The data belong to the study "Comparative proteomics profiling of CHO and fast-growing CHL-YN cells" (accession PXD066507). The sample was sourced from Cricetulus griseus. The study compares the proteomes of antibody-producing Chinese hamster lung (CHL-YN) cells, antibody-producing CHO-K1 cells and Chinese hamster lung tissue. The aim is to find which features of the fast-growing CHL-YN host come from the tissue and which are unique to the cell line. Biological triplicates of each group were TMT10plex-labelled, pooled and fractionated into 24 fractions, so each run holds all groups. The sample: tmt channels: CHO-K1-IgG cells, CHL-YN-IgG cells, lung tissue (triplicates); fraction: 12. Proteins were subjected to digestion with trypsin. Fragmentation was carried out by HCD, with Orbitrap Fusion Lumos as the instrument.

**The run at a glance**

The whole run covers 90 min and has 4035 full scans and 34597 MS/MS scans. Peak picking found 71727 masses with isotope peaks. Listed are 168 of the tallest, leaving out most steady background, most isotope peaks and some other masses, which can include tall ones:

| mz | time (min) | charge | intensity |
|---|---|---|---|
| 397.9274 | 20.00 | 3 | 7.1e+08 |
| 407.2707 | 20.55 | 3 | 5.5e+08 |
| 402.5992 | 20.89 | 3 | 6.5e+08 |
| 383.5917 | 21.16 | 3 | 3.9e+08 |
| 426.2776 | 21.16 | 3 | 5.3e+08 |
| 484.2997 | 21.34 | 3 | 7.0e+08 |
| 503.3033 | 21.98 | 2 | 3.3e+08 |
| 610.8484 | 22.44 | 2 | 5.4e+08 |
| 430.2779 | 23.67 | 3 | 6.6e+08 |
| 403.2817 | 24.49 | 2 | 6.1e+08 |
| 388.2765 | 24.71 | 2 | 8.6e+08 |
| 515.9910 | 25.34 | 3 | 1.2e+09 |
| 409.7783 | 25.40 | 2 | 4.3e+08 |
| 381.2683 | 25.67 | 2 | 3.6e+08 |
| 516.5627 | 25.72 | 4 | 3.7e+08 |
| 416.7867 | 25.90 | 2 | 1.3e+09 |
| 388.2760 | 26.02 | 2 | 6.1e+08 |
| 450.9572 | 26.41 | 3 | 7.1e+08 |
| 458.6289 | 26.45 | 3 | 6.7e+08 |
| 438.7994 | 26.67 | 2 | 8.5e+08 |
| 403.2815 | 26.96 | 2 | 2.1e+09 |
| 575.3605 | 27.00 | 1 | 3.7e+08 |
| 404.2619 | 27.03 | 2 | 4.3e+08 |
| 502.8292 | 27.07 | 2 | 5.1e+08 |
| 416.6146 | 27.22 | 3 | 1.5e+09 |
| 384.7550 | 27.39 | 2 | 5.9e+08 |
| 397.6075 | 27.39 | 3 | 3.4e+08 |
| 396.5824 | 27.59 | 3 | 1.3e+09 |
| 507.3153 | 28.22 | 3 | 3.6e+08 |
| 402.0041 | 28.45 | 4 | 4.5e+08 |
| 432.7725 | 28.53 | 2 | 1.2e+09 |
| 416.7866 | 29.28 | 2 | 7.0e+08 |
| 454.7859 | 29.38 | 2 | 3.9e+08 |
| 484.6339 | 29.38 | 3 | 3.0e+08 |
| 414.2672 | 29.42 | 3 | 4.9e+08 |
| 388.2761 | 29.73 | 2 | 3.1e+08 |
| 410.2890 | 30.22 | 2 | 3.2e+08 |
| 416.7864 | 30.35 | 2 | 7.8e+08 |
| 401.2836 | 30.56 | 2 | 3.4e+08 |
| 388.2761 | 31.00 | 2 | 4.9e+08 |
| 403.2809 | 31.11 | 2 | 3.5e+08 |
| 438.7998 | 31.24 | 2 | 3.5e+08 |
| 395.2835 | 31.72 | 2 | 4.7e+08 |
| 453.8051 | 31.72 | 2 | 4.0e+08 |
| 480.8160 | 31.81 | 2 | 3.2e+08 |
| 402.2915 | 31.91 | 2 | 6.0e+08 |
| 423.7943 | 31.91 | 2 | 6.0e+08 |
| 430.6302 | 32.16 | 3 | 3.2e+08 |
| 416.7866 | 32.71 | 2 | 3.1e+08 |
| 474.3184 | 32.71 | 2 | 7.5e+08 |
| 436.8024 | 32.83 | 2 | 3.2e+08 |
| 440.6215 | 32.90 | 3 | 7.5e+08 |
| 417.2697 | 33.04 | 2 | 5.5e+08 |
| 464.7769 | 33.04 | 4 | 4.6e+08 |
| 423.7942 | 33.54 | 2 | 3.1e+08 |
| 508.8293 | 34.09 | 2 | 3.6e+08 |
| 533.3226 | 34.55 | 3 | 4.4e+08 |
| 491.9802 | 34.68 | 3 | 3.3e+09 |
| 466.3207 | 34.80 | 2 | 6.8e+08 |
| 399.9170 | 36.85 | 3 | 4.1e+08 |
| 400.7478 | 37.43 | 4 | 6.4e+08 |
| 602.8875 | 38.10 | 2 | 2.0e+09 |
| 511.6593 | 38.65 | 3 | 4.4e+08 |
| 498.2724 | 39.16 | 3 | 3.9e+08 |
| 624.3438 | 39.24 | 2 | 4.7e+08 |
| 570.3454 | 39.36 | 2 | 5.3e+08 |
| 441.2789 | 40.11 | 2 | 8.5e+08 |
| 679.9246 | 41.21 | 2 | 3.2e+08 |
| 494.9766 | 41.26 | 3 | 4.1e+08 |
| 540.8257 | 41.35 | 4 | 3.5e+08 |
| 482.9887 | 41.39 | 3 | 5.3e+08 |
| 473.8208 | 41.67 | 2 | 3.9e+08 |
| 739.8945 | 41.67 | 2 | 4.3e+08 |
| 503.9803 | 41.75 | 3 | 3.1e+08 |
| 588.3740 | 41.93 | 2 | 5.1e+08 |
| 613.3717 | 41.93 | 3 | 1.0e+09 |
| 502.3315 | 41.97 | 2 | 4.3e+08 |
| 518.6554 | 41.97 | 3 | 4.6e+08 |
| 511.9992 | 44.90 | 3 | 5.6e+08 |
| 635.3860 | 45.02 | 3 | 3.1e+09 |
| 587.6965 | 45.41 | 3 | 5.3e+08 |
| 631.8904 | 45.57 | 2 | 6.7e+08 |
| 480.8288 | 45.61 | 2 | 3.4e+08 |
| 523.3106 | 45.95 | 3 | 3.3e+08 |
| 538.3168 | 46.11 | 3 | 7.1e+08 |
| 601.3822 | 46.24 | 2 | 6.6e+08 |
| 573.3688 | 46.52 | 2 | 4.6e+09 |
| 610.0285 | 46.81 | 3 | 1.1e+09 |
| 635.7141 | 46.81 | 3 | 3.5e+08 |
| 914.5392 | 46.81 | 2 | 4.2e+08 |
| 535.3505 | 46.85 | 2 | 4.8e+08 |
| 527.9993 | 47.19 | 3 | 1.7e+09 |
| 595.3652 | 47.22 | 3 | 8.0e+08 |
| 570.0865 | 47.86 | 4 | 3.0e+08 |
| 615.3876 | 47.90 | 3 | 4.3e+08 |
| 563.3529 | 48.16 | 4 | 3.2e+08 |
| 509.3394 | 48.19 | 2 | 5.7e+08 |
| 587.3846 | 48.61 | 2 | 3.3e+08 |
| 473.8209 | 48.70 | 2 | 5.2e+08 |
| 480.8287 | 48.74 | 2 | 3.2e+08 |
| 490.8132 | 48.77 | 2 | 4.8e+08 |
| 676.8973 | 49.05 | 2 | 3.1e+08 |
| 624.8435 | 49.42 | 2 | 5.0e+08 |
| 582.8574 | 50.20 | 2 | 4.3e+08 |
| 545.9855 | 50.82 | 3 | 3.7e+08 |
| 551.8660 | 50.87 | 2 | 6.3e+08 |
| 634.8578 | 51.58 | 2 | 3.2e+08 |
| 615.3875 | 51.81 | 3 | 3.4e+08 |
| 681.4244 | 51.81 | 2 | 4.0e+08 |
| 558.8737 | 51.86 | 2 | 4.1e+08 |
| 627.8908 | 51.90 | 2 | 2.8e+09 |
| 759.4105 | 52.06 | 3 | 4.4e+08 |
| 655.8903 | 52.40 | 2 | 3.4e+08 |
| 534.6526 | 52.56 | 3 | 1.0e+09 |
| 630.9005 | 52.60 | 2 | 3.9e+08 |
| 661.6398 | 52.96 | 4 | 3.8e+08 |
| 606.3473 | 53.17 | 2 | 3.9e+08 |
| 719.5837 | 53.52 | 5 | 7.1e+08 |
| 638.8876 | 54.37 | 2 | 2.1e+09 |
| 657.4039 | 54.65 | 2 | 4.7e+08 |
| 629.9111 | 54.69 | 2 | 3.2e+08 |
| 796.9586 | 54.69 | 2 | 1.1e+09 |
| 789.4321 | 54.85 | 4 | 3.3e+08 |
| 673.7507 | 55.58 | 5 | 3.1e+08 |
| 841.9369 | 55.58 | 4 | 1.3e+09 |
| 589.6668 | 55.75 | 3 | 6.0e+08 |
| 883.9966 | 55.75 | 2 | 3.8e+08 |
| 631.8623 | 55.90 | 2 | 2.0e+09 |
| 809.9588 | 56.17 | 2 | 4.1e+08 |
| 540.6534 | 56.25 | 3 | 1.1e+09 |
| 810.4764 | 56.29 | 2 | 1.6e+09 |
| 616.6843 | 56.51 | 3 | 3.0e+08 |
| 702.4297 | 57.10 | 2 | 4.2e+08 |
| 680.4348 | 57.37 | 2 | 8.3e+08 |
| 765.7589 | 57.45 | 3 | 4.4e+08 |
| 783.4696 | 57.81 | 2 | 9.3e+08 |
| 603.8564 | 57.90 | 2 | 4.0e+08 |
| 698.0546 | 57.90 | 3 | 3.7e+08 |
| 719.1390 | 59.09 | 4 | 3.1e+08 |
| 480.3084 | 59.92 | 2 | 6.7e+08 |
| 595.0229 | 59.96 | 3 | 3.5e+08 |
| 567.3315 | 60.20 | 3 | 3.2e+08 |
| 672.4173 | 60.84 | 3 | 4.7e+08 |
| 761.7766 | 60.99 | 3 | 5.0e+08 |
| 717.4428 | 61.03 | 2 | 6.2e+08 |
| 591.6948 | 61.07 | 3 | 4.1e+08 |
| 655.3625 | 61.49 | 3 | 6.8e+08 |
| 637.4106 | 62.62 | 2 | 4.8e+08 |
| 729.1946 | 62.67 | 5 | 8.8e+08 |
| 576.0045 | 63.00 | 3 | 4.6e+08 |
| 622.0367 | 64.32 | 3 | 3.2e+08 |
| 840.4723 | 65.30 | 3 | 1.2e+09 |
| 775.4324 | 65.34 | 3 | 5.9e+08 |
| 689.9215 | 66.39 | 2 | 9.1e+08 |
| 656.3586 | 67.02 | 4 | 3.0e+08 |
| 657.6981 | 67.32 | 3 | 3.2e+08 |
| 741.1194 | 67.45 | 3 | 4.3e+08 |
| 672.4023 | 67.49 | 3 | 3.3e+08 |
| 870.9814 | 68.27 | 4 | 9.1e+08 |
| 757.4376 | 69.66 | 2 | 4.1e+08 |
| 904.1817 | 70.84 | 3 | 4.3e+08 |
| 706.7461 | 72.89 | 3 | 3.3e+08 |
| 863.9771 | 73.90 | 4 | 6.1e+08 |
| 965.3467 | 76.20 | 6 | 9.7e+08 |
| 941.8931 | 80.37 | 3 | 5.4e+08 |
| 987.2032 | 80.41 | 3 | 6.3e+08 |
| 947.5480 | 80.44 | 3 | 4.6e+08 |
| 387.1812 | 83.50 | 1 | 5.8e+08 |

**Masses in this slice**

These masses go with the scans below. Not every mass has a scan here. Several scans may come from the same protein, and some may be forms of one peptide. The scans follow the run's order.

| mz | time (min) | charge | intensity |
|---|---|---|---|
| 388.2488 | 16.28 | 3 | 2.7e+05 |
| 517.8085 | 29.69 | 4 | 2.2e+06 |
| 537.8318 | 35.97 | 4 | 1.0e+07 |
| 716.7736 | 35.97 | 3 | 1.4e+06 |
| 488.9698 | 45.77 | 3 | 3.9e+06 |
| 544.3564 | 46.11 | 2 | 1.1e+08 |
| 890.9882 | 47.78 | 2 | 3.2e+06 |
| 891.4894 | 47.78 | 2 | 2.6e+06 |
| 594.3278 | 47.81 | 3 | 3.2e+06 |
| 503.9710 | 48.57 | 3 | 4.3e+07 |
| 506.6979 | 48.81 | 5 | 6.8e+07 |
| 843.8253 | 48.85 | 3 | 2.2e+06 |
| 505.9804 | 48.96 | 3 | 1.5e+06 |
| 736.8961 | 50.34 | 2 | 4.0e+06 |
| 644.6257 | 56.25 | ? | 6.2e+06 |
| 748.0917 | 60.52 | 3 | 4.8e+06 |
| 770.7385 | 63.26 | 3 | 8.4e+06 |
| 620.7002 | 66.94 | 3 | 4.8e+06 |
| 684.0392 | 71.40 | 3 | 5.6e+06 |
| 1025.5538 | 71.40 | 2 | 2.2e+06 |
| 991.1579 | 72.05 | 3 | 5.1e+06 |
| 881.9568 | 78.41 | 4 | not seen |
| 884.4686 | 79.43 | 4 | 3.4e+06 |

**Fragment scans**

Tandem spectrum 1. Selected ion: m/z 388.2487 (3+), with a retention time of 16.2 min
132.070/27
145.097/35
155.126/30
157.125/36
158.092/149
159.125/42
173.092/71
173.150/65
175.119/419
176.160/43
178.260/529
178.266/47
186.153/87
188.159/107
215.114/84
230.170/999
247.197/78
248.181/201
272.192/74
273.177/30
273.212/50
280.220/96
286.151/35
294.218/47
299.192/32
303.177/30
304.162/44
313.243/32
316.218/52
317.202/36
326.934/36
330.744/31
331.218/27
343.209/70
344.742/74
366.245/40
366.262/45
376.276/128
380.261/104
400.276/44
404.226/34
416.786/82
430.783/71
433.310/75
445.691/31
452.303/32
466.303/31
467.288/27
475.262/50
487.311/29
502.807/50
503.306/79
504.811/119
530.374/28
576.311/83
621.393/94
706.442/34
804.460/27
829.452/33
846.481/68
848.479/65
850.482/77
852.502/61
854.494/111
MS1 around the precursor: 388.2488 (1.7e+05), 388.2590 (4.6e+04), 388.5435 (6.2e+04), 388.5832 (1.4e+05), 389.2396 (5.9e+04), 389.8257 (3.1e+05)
Best hit: [+229.1629]-K[+229.1629]TATAGR
Certainty: confident
Ion assignments: {"230.170": "cleaved tag", "175.119": "y1", "158.092": "y1-NH3", "380.261": "b3++", "215.114": "y2-NH3", "576.311": "y6", "344.742": "b2++", "430.783": "b4++", "475.262": "y5", "294.218": "b1++", "286.151": "y3-NH3", "404.226": "y4", "466.303": "b5++", "303.177": "y3"}

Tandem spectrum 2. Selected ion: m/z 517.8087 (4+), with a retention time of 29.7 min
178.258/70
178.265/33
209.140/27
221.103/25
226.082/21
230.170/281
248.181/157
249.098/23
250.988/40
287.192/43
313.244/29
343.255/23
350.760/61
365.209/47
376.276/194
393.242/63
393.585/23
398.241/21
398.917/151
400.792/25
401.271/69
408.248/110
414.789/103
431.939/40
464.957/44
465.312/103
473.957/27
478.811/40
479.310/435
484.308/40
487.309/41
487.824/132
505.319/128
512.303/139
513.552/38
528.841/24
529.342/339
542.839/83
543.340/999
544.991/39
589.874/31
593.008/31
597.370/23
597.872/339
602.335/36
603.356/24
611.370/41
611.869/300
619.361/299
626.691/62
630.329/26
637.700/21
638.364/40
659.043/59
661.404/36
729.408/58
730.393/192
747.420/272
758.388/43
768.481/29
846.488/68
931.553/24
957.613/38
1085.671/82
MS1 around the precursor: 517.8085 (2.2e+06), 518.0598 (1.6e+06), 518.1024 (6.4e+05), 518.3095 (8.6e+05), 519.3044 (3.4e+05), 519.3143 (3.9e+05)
Best hit: [+229.1629]-LK[+229.1629]QEQHVQNEK[+229.1629]
Certainty: confident
Ion assignments: {"543.340": "b5++", "479.310": "b4++", "611.869": "b6++", "619.361": "y3", "230.170": "cleaved tag", "747.420": "y4", "376.276": "y1", "730.393": "y4-NH3", "505.319": "y2", "408.248": "b6+++", "414.789": "b3++", "1085.671": "b5", "846.488": "y5", "350.760": "b2++", "729.408": "y4-H2O", "365.209": "y4-H2O++", "487.309": "y2-H2O", "513.552": "parent-NH3++++", "957.613": "b4", "602.335": "y3-NH3", "661.404": "b7++", "603.356": "b6-NH3++", "343.255": "b1"}

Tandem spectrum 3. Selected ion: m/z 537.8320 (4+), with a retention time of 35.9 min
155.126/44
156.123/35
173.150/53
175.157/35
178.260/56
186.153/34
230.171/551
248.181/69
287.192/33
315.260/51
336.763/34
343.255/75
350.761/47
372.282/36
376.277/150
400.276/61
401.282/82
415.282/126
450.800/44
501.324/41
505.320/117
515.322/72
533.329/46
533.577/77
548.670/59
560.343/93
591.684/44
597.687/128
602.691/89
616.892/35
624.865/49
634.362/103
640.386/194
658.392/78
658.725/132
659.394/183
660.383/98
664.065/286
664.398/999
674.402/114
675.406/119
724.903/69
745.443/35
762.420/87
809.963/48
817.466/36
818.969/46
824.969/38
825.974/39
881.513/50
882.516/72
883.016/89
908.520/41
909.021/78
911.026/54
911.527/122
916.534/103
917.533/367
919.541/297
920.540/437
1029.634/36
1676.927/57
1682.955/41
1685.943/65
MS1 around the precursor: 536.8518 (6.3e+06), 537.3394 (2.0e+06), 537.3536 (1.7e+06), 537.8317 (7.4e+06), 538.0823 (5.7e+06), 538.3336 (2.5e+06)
Best hit: [+229.1629]-LK[+229.1629]EAEK[+229.1629]QEEK[+229.1629]
Certainty: confident
Ion assignments: {"230.171": "cleaved tag", "376.277": "y1", "415.282": "b3++", "505.320": "y2", "634.362": "y3", "660.383": "y7++", "560.343": "y5++", "602.691": "y9+++", "762.420": "y4", "533.577": "parent-NH3++++", "343.255": "b1", "515.322": "b5++", "724.903": "y8++", "548.670": "b8+++", "315.260": "a1", "624.865": "y6++", "350.761": "b2++", "533.329": "parent-H2O++++", "450.800": "b4++", "591.684": "b9+++", "1029.634": "b5"}

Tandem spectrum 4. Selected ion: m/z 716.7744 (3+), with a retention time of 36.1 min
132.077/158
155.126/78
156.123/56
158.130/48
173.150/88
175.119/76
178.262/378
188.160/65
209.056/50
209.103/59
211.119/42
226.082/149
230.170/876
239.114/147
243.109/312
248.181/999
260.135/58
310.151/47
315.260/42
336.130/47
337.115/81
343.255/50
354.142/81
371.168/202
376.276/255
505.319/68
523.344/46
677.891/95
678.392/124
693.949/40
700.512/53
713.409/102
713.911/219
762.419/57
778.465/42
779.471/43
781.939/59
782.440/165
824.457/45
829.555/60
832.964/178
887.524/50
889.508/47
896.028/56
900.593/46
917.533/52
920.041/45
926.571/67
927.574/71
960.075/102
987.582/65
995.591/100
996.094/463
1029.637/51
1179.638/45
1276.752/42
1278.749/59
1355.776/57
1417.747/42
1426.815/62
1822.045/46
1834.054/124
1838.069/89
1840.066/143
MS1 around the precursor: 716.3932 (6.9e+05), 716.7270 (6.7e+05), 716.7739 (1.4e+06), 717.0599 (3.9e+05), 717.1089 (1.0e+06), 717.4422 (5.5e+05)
The same neutral mass as scan 3, at another charge and at about the same time. Recurring here: that scan's b1, b5, y1, y2 and y4.
Best hit: [+229.1629]-LK[+229.1629]EAEK[+229.1629]QEEK[+229.1629]
Certainty: probable
Ion assignments: {"230.170": "cleaved tag", "376.276": "y1", "505.319": "y2", "829.555": "b3", "762.419": "y4", "700.512": "b2", "1029.637": "b5", "343.255": "b1", "900.593": "b4", "315.260": "a1", "693.949": "b6++"}

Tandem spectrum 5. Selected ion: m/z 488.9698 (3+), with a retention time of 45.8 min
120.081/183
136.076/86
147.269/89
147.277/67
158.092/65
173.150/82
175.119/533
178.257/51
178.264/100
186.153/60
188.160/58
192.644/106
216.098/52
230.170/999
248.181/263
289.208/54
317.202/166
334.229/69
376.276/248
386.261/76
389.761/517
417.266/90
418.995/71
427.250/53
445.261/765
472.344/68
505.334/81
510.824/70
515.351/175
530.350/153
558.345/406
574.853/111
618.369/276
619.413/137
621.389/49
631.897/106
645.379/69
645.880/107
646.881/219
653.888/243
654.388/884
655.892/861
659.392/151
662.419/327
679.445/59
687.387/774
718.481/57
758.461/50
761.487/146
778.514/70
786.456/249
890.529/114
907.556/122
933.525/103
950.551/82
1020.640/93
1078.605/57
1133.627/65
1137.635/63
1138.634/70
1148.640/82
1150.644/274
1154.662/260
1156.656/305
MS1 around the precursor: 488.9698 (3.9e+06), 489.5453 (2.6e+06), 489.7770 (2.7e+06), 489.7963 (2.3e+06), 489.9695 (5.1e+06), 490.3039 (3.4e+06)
Best hit: [+229.1629]-SQIEVFK[+229.1629]R
Certainty: confident
Ion assignments: {"230.170": "cleaved tag", "687.387": "b4", "445.261": "b2", "175.119": "y1", "389.761": "y4++", "558.345": "b3", "662.419": "y3-NH3", "786.456": "b5", "120.081": "imm(F)", "515.351": "y2-NH3", "317.202": "b1", "530.350": "a3", "659.392": "a4", "761.487": "y4-NH3", "907.556": "y5", "890.529": "y5-NH3", "574.853": "y7++", "933.525": "b6", "1020.640": "y6", "417.266": "a2", "505.334": "int(FK[+229.1629])", "510.824": "y6++", "778.514": "y4", "158.092": "y1-NH3", "679.445": "y3", "289.208": "a1", "427.250": "b2-H2O", "758.461": "a5"}

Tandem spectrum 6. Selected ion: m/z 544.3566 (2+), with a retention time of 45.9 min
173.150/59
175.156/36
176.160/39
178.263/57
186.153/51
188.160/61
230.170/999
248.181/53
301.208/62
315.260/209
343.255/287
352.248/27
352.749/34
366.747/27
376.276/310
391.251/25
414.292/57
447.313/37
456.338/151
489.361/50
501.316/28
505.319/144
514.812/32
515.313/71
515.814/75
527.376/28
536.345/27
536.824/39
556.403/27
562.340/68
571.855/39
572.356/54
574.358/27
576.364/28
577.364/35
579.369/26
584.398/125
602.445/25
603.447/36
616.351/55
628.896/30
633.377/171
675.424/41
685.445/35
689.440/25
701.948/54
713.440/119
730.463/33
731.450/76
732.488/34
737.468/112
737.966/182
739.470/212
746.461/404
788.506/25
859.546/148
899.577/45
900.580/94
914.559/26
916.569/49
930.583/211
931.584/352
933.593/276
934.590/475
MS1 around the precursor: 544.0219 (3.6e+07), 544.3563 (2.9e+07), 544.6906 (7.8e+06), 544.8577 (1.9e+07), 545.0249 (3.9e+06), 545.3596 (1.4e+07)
Best hit: no reliable match

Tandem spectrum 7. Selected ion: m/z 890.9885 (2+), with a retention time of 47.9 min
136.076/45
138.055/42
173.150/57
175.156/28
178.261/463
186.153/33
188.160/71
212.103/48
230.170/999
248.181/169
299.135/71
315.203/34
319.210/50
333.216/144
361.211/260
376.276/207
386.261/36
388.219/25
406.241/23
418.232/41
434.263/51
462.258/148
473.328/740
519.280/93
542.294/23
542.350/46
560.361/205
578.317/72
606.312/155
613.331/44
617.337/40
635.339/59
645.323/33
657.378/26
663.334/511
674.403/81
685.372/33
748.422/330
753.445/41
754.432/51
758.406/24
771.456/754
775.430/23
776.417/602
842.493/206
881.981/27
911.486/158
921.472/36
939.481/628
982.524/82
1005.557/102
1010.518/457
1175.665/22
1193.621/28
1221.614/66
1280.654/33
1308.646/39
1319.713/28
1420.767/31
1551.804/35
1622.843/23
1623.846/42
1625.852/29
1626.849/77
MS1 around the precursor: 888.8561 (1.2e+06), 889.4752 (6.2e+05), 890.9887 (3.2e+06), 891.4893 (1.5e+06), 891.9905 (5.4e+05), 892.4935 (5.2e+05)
Best hit: [+229.1629]-MTGSGIYAPNSPK[+229.1629]
Certainty: confident
Ion assignments: {"230.170": "cleaved tag", "771.456": "y5", "473.328": "y2", "939.481": "b7", "776.417": "b6", "663.334": "b5", "1010.518": "b8", "748.422": "a6", "361.211": "b1", "376.276": "y1", "842.493": "y6", "560.361": "y3", "911.486": "a7", "606.312": "b4", "462.258": "b2", "333.216": "a1", "1005.557": "y7", "519.280": "b3", "982.524": "a8", "674.403": "y4", "578.317": "a4", "299.135": "int(PNS)", "1221.614": "b10", "635.339": "a5", "754.432": "y5-NH3", "434.263": "a2", "212.103": "int(PN)", "542.350": "y3-H2O", "136.076": "imm(Y)", "753.445": "y5-H2O", "1308.646": "b11", "921.472": "b7-H2O", "645.323": "b5-H2O", "1280.654": "a11", "1420.767": "y12", "1193.621": "a10", "1319.713": "y11", "881.981": "parent-H2O++", "657.378": "y4-NH3", "758.406": "b6-H2O", "1175.665": "y9"}

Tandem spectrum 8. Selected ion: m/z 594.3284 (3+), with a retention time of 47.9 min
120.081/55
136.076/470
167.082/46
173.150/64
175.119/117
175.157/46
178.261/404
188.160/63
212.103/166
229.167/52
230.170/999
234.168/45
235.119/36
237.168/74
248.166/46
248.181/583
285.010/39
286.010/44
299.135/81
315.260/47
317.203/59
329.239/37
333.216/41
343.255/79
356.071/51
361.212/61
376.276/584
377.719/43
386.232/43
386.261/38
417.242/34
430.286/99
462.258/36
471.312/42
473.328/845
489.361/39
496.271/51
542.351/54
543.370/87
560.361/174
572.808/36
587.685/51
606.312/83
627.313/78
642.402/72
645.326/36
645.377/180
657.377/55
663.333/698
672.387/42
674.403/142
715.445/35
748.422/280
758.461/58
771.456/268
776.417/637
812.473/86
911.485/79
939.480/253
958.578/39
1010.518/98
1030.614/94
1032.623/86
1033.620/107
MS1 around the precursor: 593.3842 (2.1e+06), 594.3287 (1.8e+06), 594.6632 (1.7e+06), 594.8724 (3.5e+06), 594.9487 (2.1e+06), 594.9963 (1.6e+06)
The same neutral mass as scan 7, in a different charge state and at about the same time. Recurring here: scan 7's b6, b7, b8, y1, y2, y3, y4 and y5.
Best hit: [+229.1629]-MTGSGIYAPNSPK[+229.1629]
Certainty: confident
Ion assignments: {"230.170": "cleaved tag", "473.328": "y2", "663.333": "b5", "776.417": "b6", "376.276": "y1", "136.076": "imm(Y)", "748.422": "a6", "771.456": "y5", "939.480": "b7", "560.361": "y3", "212.103": "int(PN)", "674.403": "y4", "1010.518": "b8", "606.312": "b4", "299.135": "int(PNS)", "911.485": "a7", "237.168": "y2++", "361.212": "b1", "657.377": "y4-NH3", "542.351": "y3-H2O", "386.232": "y5++", "377.719": "y5-NH3++", "333.216": "a1", "462.258": "b2", "645.326": "b5-H2O"}

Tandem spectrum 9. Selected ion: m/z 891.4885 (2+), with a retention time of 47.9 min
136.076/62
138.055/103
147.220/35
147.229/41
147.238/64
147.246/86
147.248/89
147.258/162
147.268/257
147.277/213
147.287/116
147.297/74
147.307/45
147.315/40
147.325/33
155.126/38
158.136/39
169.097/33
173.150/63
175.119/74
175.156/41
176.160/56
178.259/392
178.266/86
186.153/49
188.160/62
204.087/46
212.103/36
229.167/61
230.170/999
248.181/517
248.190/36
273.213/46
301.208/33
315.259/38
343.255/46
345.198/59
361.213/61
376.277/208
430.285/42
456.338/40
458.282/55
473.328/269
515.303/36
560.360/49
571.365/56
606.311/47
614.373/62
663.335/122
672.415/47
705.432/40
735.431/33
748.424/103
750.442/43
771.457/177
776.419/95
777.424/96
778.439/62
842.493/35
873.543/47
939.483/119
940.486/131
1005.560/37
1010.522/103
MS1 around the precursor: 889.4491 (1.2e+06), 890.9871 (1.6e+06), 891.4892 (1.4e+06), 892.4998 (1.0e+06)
Best hit: [+229.1629]-MTGSGIYAPNSPK[+229.1629] picked at isotope +1
Certainty: confident
Ion assignments: {"230.170": "cleaved tag", "473.328": "y2", "376.277": "y1", "771.457": "y5", "940.486": "b7 iso1", "663.335": "b5", "939.483": "b7", "748.424": "a6", "1010.522": "b8", "777.424": "b6 iso1", "776.419": "b6", "136.076": "imm(Y)", "361.213": "b1", "560.360": "y3", "606.311": "b4", "1005.560": "y7", "842.493": "y6"}

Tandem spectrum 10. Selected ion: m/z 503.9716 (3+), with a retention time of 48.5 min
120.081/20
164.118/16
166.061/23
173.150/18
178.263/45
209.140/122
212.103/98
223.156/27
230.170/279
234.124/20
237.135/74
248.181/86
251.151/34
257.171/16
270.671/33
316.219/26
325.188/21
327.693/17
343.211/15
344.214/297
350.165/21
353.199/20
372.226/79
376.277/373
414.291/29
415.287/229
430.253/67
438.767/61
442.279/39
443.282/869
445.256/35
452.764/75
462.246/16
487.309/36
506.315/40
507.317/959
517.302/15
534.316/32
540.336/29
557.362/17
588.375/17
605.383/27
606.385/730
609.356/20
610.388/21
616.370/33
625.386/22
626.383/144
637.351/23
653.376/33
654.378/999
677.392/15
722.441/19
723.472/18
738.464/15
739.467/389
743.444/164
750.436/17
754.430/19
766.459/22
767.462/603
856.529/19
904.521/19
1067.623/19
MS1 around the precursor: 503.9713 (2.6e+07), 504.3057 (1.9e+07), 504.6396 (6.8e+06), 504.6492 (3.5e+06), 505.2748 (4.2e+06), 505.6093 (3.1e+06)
Best hit: [+229.1629]-NVPNLHVMK[+229.1629]
Certainty: confident
Ion assignments: {"654.378": "b4", "507.317": "y2", "443.282": "b2", "606.385": "y3", "767.462": "b5", "739.467": "a5", "376.277": "y1", "344.214": "b1", "230.170": "cleaved tag", "415.287": "a2", "743.444": "y4", "626.383": "a4", "209.140": "int(HV-CO)", "212.103": "int(PN)", "372.226": "y4++", "452.764": "b6++", "237.135": "int(HV)", "251.151": "int(LH)", "534.316": "y7++", "540.336": "b3", "223.156": "int(LH-CO)", "316.219": "a1", "637.351": "b4-NH3", "325.188": "int(PNL)", "856.529": "y5", "904.521": "b6", "1067.623": "y7", "588.375": "y3-H2O", "750.436": "b5-NH3", "462.246": "int(PNLH)"}

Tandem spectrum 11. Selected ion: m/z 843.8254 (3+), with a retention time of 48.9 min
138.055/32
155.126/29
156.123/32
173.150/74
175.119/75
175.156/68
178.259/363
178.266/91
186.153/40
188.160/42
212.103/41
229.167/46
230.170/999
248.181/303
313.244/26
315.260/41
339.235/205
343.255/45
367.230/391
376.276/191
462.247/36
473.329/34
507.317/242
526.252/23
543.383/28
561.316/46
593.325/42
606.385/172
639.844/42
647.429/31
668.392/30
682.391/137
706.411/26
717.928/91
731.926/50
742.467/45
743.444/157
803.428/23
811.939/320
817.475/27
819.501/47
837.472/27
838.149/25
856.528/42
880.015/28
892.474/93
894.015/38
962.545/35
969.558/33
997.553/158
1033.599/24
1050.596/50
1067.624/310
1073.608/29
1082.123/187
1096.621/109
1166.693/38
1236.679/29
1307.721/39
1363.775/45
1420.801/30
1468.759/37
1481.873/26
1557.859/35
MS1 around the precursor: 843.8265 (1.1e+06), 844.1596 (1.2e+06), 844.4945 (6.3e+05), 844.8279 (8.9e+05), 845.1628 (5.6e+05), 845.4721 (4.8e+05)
Against scan 10, this peptide measures about 1019.56 Da heavier. The peaks in common include scan 10's y1, y2, y3, y4, y5 and y7. Shifted by that mass, divided by the ion's charge: scan 10's b1 to 1363.775 (b8 here), b6++ to 962.545 (b13++ here).
Best hit: [+229.1629]-HPELADK[+229.1629]NVPNLHVMK[+229.1629]
Certainty: confident
Ion assignments: {"230.170": "cleaved tag", "367.230": "b1", "1067.624": "y7", "507.317": "y2", "339.235": "a1", "376.276": "y1", "1082.123": "y15++", "606.385": "y3", "743.444": "y4", "682.391": "b8++", "892.474": "b6", "731.926": "b9++", "1050.596": "y7-NH3", "819.501": "y10++", "561.316": "int(PNLHV)", "1363.775": "b8", "856.528": "y5", "593.325": "b3", "212.103": "int(PN)", "894.015": "b12++", "1166.693": "y8", "462.247": "int(PNLH)", "962.545": "b13++", "1073.608": "y15-NH3++", "837.472": "b11++", "706.411": "b4", "838.149": "parent-NH3+++", "1033.599": "y14++", "526.252": "int(PELAD)"}

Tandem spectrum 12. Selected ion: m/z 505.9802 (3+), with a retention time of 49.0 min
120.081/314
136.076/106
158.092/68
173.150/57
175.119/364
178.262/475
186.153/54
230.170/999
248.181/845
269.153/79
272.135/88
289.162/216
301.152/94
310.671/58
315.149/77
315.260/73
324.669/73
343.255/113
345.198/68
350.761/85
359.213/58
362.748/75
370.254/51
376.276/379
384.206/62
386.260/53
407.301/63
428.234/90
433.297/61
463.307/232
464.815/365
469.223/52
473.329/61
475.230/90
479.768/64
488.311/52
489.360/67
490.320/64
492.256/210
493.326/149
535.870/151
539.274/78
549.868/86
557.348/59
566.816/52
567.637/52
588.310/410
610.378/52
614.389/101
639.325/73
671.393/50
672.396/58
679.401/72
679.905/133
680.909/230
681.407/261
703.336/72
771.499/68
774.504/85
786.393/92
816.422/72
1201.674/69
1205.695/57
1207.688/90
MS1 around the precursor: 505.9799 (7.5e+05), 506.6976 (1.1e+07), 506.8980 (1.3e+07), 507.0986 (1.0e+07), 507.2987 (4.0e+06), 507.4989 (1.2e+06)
Best hit: [+229.1629]-LK[+229.1629]DLIEGNR
Certainty: possible
Other possibilities: [+229.1629]-LK[+229.1629]LDIEGNR [unlikely]
Ion assignments under the best match: {"230.170": "cleaved tag", "588.310": "y5", "464.815": "b4++", "175.119": "y1", "289.162": "y2", "343.255": "b1", "614.389": "b7++", "475.230": "y4", "272.135": "y2-NH3", "350.761": "b2++", "315.260": "a1", "816.422": "y7", "158.092": "y1-NH3"}

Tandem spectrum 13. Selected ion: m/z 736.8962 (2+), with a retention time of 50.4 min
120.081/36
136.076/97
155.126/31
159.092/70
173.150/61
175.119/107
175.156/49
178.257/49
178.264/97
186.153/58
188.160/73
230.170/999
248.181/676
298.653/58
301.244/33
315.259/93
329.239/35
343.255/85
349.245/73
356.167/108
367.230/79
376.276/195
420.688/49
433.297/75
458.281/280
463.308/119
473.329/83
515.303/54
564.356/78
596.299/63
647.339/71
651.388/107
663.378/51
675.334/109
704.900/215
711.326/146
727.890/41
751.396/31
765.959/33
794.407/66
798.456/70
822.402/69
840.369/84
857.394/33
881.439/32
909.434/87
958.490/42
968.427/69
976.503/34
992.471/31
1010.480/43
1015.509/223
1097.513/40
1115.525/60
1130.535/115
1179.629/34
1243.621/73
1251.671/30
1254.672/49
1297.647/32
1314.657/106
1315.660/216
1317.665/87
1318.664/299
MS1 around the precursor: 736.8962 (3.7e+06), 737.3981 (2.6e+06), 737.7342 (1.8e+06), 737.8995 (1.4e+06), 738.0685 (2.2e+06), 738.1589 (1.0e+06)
Best hit: [+229.1629]-LDGC[+57.0215]FSTSK[+229.1629]
Certainty: confident
Ion assignments: {"230.170": "cleaved tag", "458.281": "b2", "1015.509": "y7", "376.276": "y1", "463.308": "y2", "1130.535": "y8", "675.334": "b4", "651.388": "y4", "315.259": "a1", "909.434": "b6", "343.255": "b1", "564.356": "y3", "647.339": "a4", "798.456": "y5", "822.402": "b5", "794.407": "a5", "515.303": "b3", "1010.480": "b7", "958.490": "y6", "727.890": "parent-H2O++", "1097.513": "b8", "120.081": "imm(F)", "881.439": "a6", "992.471": "b7-H2O"}

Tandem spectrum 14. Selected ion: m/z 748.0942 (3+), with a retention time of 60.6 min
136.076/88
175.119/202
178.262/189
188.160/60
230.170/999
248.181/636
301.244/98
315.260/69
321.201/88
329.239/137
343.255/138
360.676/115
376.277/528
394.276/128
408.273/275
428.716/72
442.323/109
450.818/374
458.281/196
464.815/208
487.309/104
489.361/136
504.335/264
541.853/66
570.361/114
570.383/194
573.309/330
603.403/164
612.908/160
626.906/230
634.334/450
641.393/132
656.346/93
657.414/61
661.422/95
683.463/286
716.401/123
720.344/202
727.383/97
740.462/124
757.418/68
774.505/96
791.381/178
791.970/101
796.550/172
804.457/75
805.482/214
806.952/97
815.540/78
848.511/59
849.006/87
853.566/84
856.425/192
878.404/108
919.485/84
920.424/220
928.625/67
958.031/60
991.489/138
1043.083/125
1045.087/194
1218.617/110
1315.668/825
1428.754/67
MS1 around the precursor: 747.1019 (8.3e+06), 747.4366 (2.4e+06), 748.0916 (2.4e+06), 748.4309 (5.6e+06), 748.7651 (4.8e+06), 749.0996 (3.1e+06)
Best hit: [+229.1629]-IVQLLGQNEVDYHQK[+229.1629]
Certainty: confident
Ion assignments: {"230.170": "cleaved tag", "376.277": "y1", "683.463": "b4", "504.335": "y2", "570.383": "b3", "796.550": "b5", "343.255": "b1", "641.393": "y3", "442.323": "b2", "487.309": "y2-NH3", "136.076": "imm(Y)", "321.201": "y3++", "853.566": "b6", "919.485": "y5", "804.457": "y4", "315.260": "a1"}

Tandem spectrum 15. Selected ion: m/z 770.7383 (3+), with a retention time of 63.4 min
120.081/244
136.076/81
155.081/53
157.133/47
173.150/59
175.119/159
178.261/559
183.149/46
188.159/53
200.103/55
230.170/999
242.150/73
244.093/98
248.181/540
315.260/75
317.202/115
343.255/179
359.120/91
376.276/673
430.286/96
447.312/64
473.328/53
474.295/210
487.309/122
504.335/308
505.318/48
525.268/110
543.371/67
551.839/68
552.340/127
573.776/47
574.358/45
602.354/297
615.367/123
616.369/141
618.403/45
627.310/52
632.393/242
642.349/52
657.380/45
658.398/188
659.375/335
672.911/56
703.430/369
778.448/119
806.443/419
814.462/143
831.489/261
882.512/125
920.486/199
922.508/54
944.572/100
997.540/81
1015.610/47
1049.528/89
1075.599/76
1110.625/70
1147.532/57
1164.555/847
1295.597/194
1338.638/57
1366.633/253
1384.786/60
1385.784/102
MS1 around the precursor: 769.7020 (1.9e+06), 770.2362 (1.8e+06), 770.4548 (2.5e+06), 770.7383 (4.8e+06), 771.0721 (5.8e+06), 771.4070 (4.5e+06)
Best hit: [+229.1629]-LMQGFNEDMAIQAQQK[+229.1629]
Certainty: confident
Ion assignments: {"230.170": "cleaved tag", "1164.555": "b8", "376.276": "y1", "806.443": "b5", "703.430": "y4", "659.375": "b4", "504.335": "y2", "602.354": "b3", "831.489": "y5", "1366.633": "b10", "120.081": "imm(F)", "632.393": "y3", "474.295": "b2", "920.486": "b6", "1295.597": "b9", "343.255": "b1", "814.462": "y5-NH3", "615.367": "y3-NH3", "487.309": "y2-NH3", "778.448": "a5", "944.572": "y6", "244.093": "int(NE)", "359.120": "int(NED)", "1049.528": "b7", "315.260": "a1", "242.150": "int(IQ)", "1147.532": "b8-NH3", "1338.638": "a10", "200.103": "int(QA)", "642.349": "b4-NH3", "1015.610": "y7", "574.358": "a3"}

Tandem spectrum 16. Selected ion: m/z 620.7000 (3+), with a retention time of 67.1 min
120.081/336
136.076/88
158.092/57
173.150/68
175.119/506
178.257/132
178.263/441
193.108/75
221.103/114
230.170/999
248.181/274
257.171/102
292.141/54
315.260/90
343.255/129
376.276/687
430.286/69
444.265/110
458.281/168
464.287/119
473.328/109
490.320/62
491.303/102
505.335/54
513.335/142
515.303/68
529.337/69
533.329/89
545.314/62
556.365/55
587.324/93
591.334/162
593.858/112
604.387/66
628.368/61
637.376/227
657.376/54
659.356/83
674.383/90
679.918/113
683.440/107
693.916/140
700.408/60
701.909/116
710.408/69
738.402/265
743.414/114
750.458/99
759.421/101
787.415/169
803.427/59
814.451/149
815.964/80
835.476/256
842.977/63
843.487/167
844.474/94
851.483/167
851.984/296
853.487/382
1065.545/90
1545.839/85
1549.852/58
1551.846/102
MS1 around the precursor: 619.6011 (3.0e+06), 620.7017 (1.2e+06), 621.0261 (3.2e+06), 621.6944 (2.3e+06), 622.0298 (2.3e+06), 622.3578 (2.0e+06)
Best hit: [+229.1629]-LDELK[+229.1629]ESILADR
Certainty: confident
Ion assignments: {"230.170": "cleaved tag", "175.119": "y1", "637.376": "b7++", "458.281": "b2", "843.487": "b11++", "693.916": "b8++", "343.255": "b1", "701.909": "y10++", "593.858": "b6++", "759.421": "y11++", "750.458": "b9++", "587.324": "b3", "315.260": "a1", "674.383": "y6", "529.337": "b5++", "430.286": "a2", "628.368": "b7-H2O++", "700.408": "b4", "803.427": "y7", "158.092": "y1-NH3"}
Probable second peptide in the scan: [+229.1629]-VDFFPTEIGLHK[+229.1629] (3+), giving y1 376.276, b2 444.265, y2 513.335, b3 591.334, y4 683.440, b4 738.402, b7 1065.545

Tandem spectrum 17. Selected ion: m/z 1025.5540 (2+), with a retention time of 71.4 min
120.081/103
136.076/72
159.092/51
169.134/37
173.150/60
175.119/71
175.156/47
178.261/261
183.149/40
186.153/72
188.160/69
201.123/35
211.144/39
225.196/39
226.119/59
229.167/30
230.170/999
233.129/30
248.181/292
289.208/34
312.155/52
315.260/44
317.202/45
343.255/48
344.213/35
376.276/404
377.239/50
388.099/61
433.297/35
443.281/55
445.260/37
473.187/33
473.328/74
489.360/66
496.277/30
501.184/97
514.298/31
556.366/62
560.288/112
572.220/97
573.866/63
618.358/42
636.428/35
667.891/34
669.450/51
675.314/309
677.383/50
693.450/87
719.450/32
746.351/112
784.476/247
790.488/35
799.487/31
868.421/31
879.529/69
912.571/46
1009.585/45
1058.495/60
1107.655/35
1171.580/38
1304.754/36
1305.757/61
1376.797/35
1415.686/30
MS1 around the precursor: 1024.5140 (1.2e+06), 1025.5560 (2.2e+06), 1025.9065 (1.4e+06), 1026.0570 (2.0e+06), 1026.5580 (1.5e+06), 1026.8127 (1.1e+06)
Best hit: [+229.1629]-SQDDAPTGGIWGFIK[+229.1629]
Certainty: confident
Ion assignments: {"230.170": "cleaved tag", "376.276": "y1", "675.314": "b4", "560.288": "b3", "746.351": "b5", "120.081": "imm(F)", "693.450": "y4", "879.529": "y5", "489.360": "y2", "1058.495": "b9", "159.092": "imm(W)", "317.202": "b1", "1171.580": "b10", "445.260": "b2", "1304.754": "y10", "636.428": "y3", "289.208": "a1"}
Probable second peptide in the scan: [+229.1629]-NVLLDPQLVPGGGASEMAVAHALTEK[+229.1629] (3+), giving b2 443.281, b3 556.366, b4 669.450, y4 719.450, b5 784.476, y5 790.488, b7 1009.585

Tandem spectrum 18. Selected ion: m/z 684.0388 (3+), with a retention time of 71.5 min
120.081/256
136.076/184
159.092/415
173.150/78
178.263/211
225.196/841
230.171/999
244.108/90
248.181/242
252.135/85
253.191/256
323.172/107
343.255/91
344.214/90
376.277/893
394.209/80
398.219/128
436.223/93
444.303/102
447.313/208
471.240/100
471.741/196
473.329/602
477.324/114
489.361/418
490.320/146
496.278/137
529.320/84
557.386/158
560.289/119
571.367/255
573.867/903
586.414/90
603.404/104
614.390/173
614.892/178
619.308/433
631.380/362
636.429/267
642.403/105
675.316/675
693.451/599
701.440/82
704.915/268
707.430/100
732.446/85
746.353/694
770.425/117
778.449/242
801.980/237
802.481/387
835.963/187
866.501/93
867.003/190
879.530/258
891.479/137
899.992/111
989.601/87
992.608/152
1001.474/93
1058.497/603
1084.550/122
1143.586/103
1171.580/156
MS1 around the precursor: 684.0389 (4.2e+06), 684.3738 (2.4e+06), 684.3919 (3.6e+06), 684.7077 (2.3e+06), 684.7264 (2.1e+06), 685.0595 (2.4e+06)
The same neutral mass as scan 17, in a different charge state and at about the same time. Shared peaks include that scan's b5, b9, b10, y1, y2, y3, y4 and y5.
Best hit: [+229.1629]-SQDDAPTGGIWGFIK[+229.1629]
Certainty: confident
Ion assignments: {"230.171": "cleaved tag", "376.277": "y1", "746.353": "b5", "675.316": "b4", "1058.497": "b9", "693.451": "y4", "489.361": "y2", "159.092": "imm(W)", "636.429": "y3", "879.530": "y5", "120.081": "imm(F)", "1171.580": "b10", "992.608": "y6", "560.289": "b3", "1143.586": "a10", "1001.474": "b8"}

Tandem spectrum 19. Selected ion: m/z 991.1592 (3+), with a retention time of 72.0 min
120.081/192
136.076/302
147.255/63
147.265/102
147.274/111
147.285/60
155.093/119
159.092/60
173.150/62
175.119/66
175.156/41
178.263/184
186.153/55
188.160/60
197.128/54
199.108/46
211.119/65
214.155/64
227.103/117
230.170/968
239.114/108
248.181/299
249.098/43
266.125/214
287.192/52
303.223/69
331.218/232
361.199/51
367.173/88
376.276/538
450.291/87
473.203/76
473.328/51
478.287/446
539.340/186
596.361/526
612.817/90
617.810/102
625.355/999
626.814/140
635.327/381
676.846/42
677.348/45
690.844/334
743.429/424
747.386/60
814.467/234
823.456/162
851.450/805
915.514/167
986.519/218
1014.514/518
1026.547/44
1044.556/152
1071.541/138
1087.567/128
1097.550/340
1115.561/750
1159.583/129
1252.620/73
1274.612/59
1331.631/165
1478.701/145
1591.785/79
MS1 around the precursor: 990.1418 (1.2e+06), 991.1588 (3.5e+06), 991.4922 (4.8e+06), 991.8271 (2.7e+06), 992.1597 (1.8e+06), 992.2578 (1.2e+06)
Best hit: [+229.1629]-TFFPEYTHQLFGDDETAFGYK[+229.1629]
Certainty: confident
Ion assignments: {"625.355": "b3", "230.170": "cleaved tag", "851.450": "b5", "1115.561": "b7", "376.276": "y1", "596.361": "y3", "1014.514": "b6", "478.287": "b2", "743.429": "y4", "1097.550": "b7-H2O", "690.844": "b9++", "136.076": "imm(Y)", "814.467": "y5", "331.218": "b1", "986.519": "a6", "266.125": "int(HQ)", "120.081": "imm(F)", "539.340": "y2", "915.514": "y6", "1331.631": "y10", "823.456": "a5", "1044.556": "y7", "1478.701": "y11", "626.814": "b8++", "1159.583": "y8", "1087.567": "a7", "227.103": "int(PE)", "239.114": "int(TH)", "617.810": "b8-H2O++", "367.173": "int(THQ)", "450.291": "a2", "1591.785": "y12", "1252.620": "b8", "303.223": "a1", "211.119": "int(TH-CO)", "747.386": "b10++", "1274.612": "y9", "199.108": "int(PE-CO)", "1026.547": "y7-H2O"}

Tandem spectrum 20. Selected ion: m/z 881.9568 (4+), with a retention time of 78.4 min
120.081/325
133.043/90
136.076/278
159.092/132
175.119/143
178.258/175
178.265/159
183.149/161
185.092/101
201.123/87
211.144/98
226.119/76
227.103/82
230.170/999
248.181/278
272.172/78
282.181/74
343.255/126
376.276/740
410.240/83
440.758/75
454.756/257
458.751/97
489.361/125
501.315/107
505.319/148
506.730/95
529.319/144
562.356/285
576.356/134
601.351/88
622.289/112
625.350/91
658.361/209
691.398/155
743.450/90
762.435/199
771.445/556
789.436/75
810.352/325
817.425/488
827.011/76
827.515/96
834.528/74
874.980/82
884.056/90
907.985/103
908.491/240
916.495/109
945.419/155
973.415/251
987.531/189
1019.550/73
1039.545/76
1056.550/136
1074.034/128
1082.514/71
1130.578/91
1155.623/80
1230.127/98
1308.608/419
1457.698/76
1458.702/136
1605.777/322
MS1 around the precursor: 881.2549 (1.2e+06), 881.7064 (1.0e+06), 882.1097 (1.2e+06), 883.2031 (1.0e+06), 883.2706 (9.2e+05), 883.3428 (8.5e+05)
Best hit: [+229.1629]-MTC[+57.0215]MGYPGTTLDK[+229.1629]IELDAGTFAEWK[+229.1629] picked at isotope +2
Certainty: probable
Ion assignments: {"230.170": "cleaved tag", "376.276": "y1", "810.352": "b5", "120.081": "imm(F)", "562.356": "y2", "136.076": "imm(Y)", "973.415": "b6", "762.435": "y4", "691.398": "y3", "945.419": "a6", "159.092": "imm(W)", "622.289": "b3", "133.043": "imm(C(cam))"}

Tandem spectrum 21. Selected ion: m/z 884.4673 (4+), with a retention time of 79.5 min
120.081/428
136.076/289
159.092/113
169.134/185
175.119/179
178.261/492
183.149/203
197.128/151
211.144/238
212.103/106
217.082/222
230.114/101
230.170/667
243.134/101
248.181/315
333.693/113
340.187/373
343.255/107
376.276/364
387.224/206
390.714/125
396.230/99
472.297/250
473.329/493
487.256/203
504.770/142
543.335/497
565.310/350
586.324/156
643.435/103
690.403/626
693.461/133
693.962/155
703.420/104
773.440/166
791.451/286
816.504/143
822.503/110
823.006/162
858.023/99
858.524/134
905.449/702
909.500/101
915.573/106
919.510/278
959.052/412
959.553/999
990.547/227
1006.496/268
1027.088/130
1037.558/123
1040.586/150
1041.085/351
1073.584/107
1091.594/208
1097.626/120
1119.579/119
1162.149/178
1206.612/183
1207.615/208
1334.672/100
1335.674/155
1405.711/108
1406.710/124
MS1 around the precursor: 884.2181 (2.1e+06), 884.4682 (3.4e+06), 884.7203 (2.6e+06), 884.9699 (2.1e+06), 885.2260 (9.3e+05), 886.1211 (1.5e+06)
Best hit: [+229.1629]-LEAFTQATPVPLEFVQQAQSLTPQDYNLR picked at isotope +1
Certainty: probable
Ion assignments: {"905.449": "y7", "230.170": "cleaved tag", "690.403": "b4", "543.335": "b3", "120.081": "imm(F)", "340.187": "int(PLE)", "565.310": "y4", "136.076": "imm(Y)", "791.451": "b5", "919.510": "b6", "1006.496": "y8", "472.297": "b2", "990.547": "b7", "1207.615": "y10 iso1", "1091.594": "b8", "487.256": "int(PLEF)", "1206.612": "y10", "175.119": "y1", "773.440": "b5-H2O", "586.324": "int(PLEFV)", "1335.674": "y11 iso1", "1406.710": "y12 iso1", "1119.579": "y9", "1405.711": "y12", "1073.584": "b8-H2O", "343.255": "b1", "1334.672": "y11"}

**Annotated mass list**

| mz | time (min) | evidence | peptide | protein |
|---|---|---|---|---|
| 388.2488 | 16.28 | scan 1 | [+229.1629]-K[+229.1629]TATAGR | Srgap2 |
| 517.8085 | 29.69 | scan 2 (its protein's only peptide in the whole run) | [+229.1629]-LK[+229.1629]QEQHVQNEK[+229.1629] | Serine/threonine-protein kinase PRKX-like protein (A0A061HUT6) (rests on one peptide) |
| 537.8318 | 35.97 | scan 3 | [+229.1629]-LK[+229.1629]EAEK[+229.1629]QEEK[+229.1629] | Srgap2 |
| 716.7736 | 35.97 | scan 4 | [+229.1629]-LK[+229.1629]EAEK[+229.1629]QEEK[+229.1629] | Srgap2 |
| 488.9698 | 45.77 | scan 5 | [+229.1629]-SQIEVFK[+229.1629]R | Naga |
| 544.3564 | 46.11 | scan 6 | unassigned | - |
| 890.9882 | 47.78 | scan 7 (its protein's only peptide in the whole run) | [+229.1629]-MTGSGIYAPNSPK[+229.1629] | Vnn1 (rests on one peptide) |
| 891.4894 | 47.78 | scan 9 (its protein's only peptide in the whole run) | [+229.1629]-MTGSGIYAPNSPK[+229.1629] picked at isotope +1 | Vnn1 (rests on one peptide) |
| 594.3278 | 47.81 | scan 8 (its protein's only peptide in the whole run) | [+229.1629]-MTGSGIYAPNSPK[+229.1629] | Vnn1 (rests on one peptide) |
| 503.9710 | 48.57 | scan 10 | [+229.1629]-NVPNLHVMK[+229.1629] | Rps10 |
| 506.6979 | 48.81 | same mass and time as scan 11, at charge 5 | [+229.1629]-HPELADK[+229.1629]NVPNLHVMK[+229.1629] | Rps10 |
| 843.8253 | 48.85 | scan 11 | [+229.1629]-HPELADK[+229.1629]NVPNLHVMK[+229.1629] | Rps10 |
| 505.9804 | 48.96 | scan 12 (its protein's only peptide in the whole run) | [+229.1629]-LK[+229.1629]DLIEGNR (uncertain) | Txnrd3, if the peptide is right (rests on one peptide) |
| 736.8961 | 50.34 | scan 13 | [+229.1629]-LDGC[+57.0215]FSTSK[+229.1629] | Naga |
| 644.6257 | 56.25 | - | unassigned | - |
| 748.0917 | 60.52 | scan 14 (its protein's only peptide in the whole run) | [+229.1629]-IVQLLGQNEVDYHQK[+229.1629] | Uck2 (rests on one peptide) |
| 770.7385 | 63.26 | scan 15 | [+229.1629]-LMQGFNEDMAIQAQQK[+229.1629] | Hat1 |
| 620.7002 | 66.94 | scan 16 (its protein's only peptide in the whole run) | [+229.1629]-LDELK[+229.1629]ESILADR | Psmd10 (rests on one peptide) |
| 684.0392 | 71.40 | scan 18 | [+229.1629]-SQDDAPTGGIWGFIK[+229.1629] | Prrc1 |
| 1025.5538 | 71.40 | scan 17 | [+229.1629]-SQDDAPTGGIWGFIK[+229.1629] | Prrc1 |
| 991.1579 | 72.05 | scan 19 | [+229.1629]-TFFPEYTHQLFGDDETAFGYK[+229.1629] | Hat1 |
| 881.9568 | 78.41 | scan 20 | [+229.1629]-MTC[+57.0215]MGYPGTTLDK[+229.1629]IELDAGTFAEWK[+229.1629] picked at isotope +2 | Naga |
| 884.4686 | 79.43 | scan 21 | [+229.1629]-LEAFTQATPVPLEFVQQAQSLTPQDYNLR picked at isotope +1 | Prrc1 |

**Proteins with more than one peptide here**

- Scans 1, 3 and 4: 2 peptides of SLIT-ROBO Rho GTPase-activating protein 2 (Srgap2, A0A9J7G1F6). These scans cover residues 181-190 and 921-927 of its 1071 residues.
- Scans 5, 13 and 20: 3 peptides of Alpha-galactosidase (Naga, G3I0F7). These scans cover residues 125-149, 155-163 and 322-329 of its 415 residues.
- Scans 10 and 11: 2 peptides of Small ribosomal subunit protein eS10 (Rps10, A0A3L7IM84). These scans cover residues 32-47 of its 165 residues.
- Scans 15 and 19: 2 peptides of Histone acetyltransferase type B catalytic subunit (Hat1, A0A8C2LIU2). These scans cover residues 50-70 and 305-320 of its 419 residues.
- Scans 17, 18 and 21: 2 peptides of Protein PRRC1 (Prrc1, A0A3L7I6J0). These scans cover residues 206-220 and 362-390 of its 447 residues.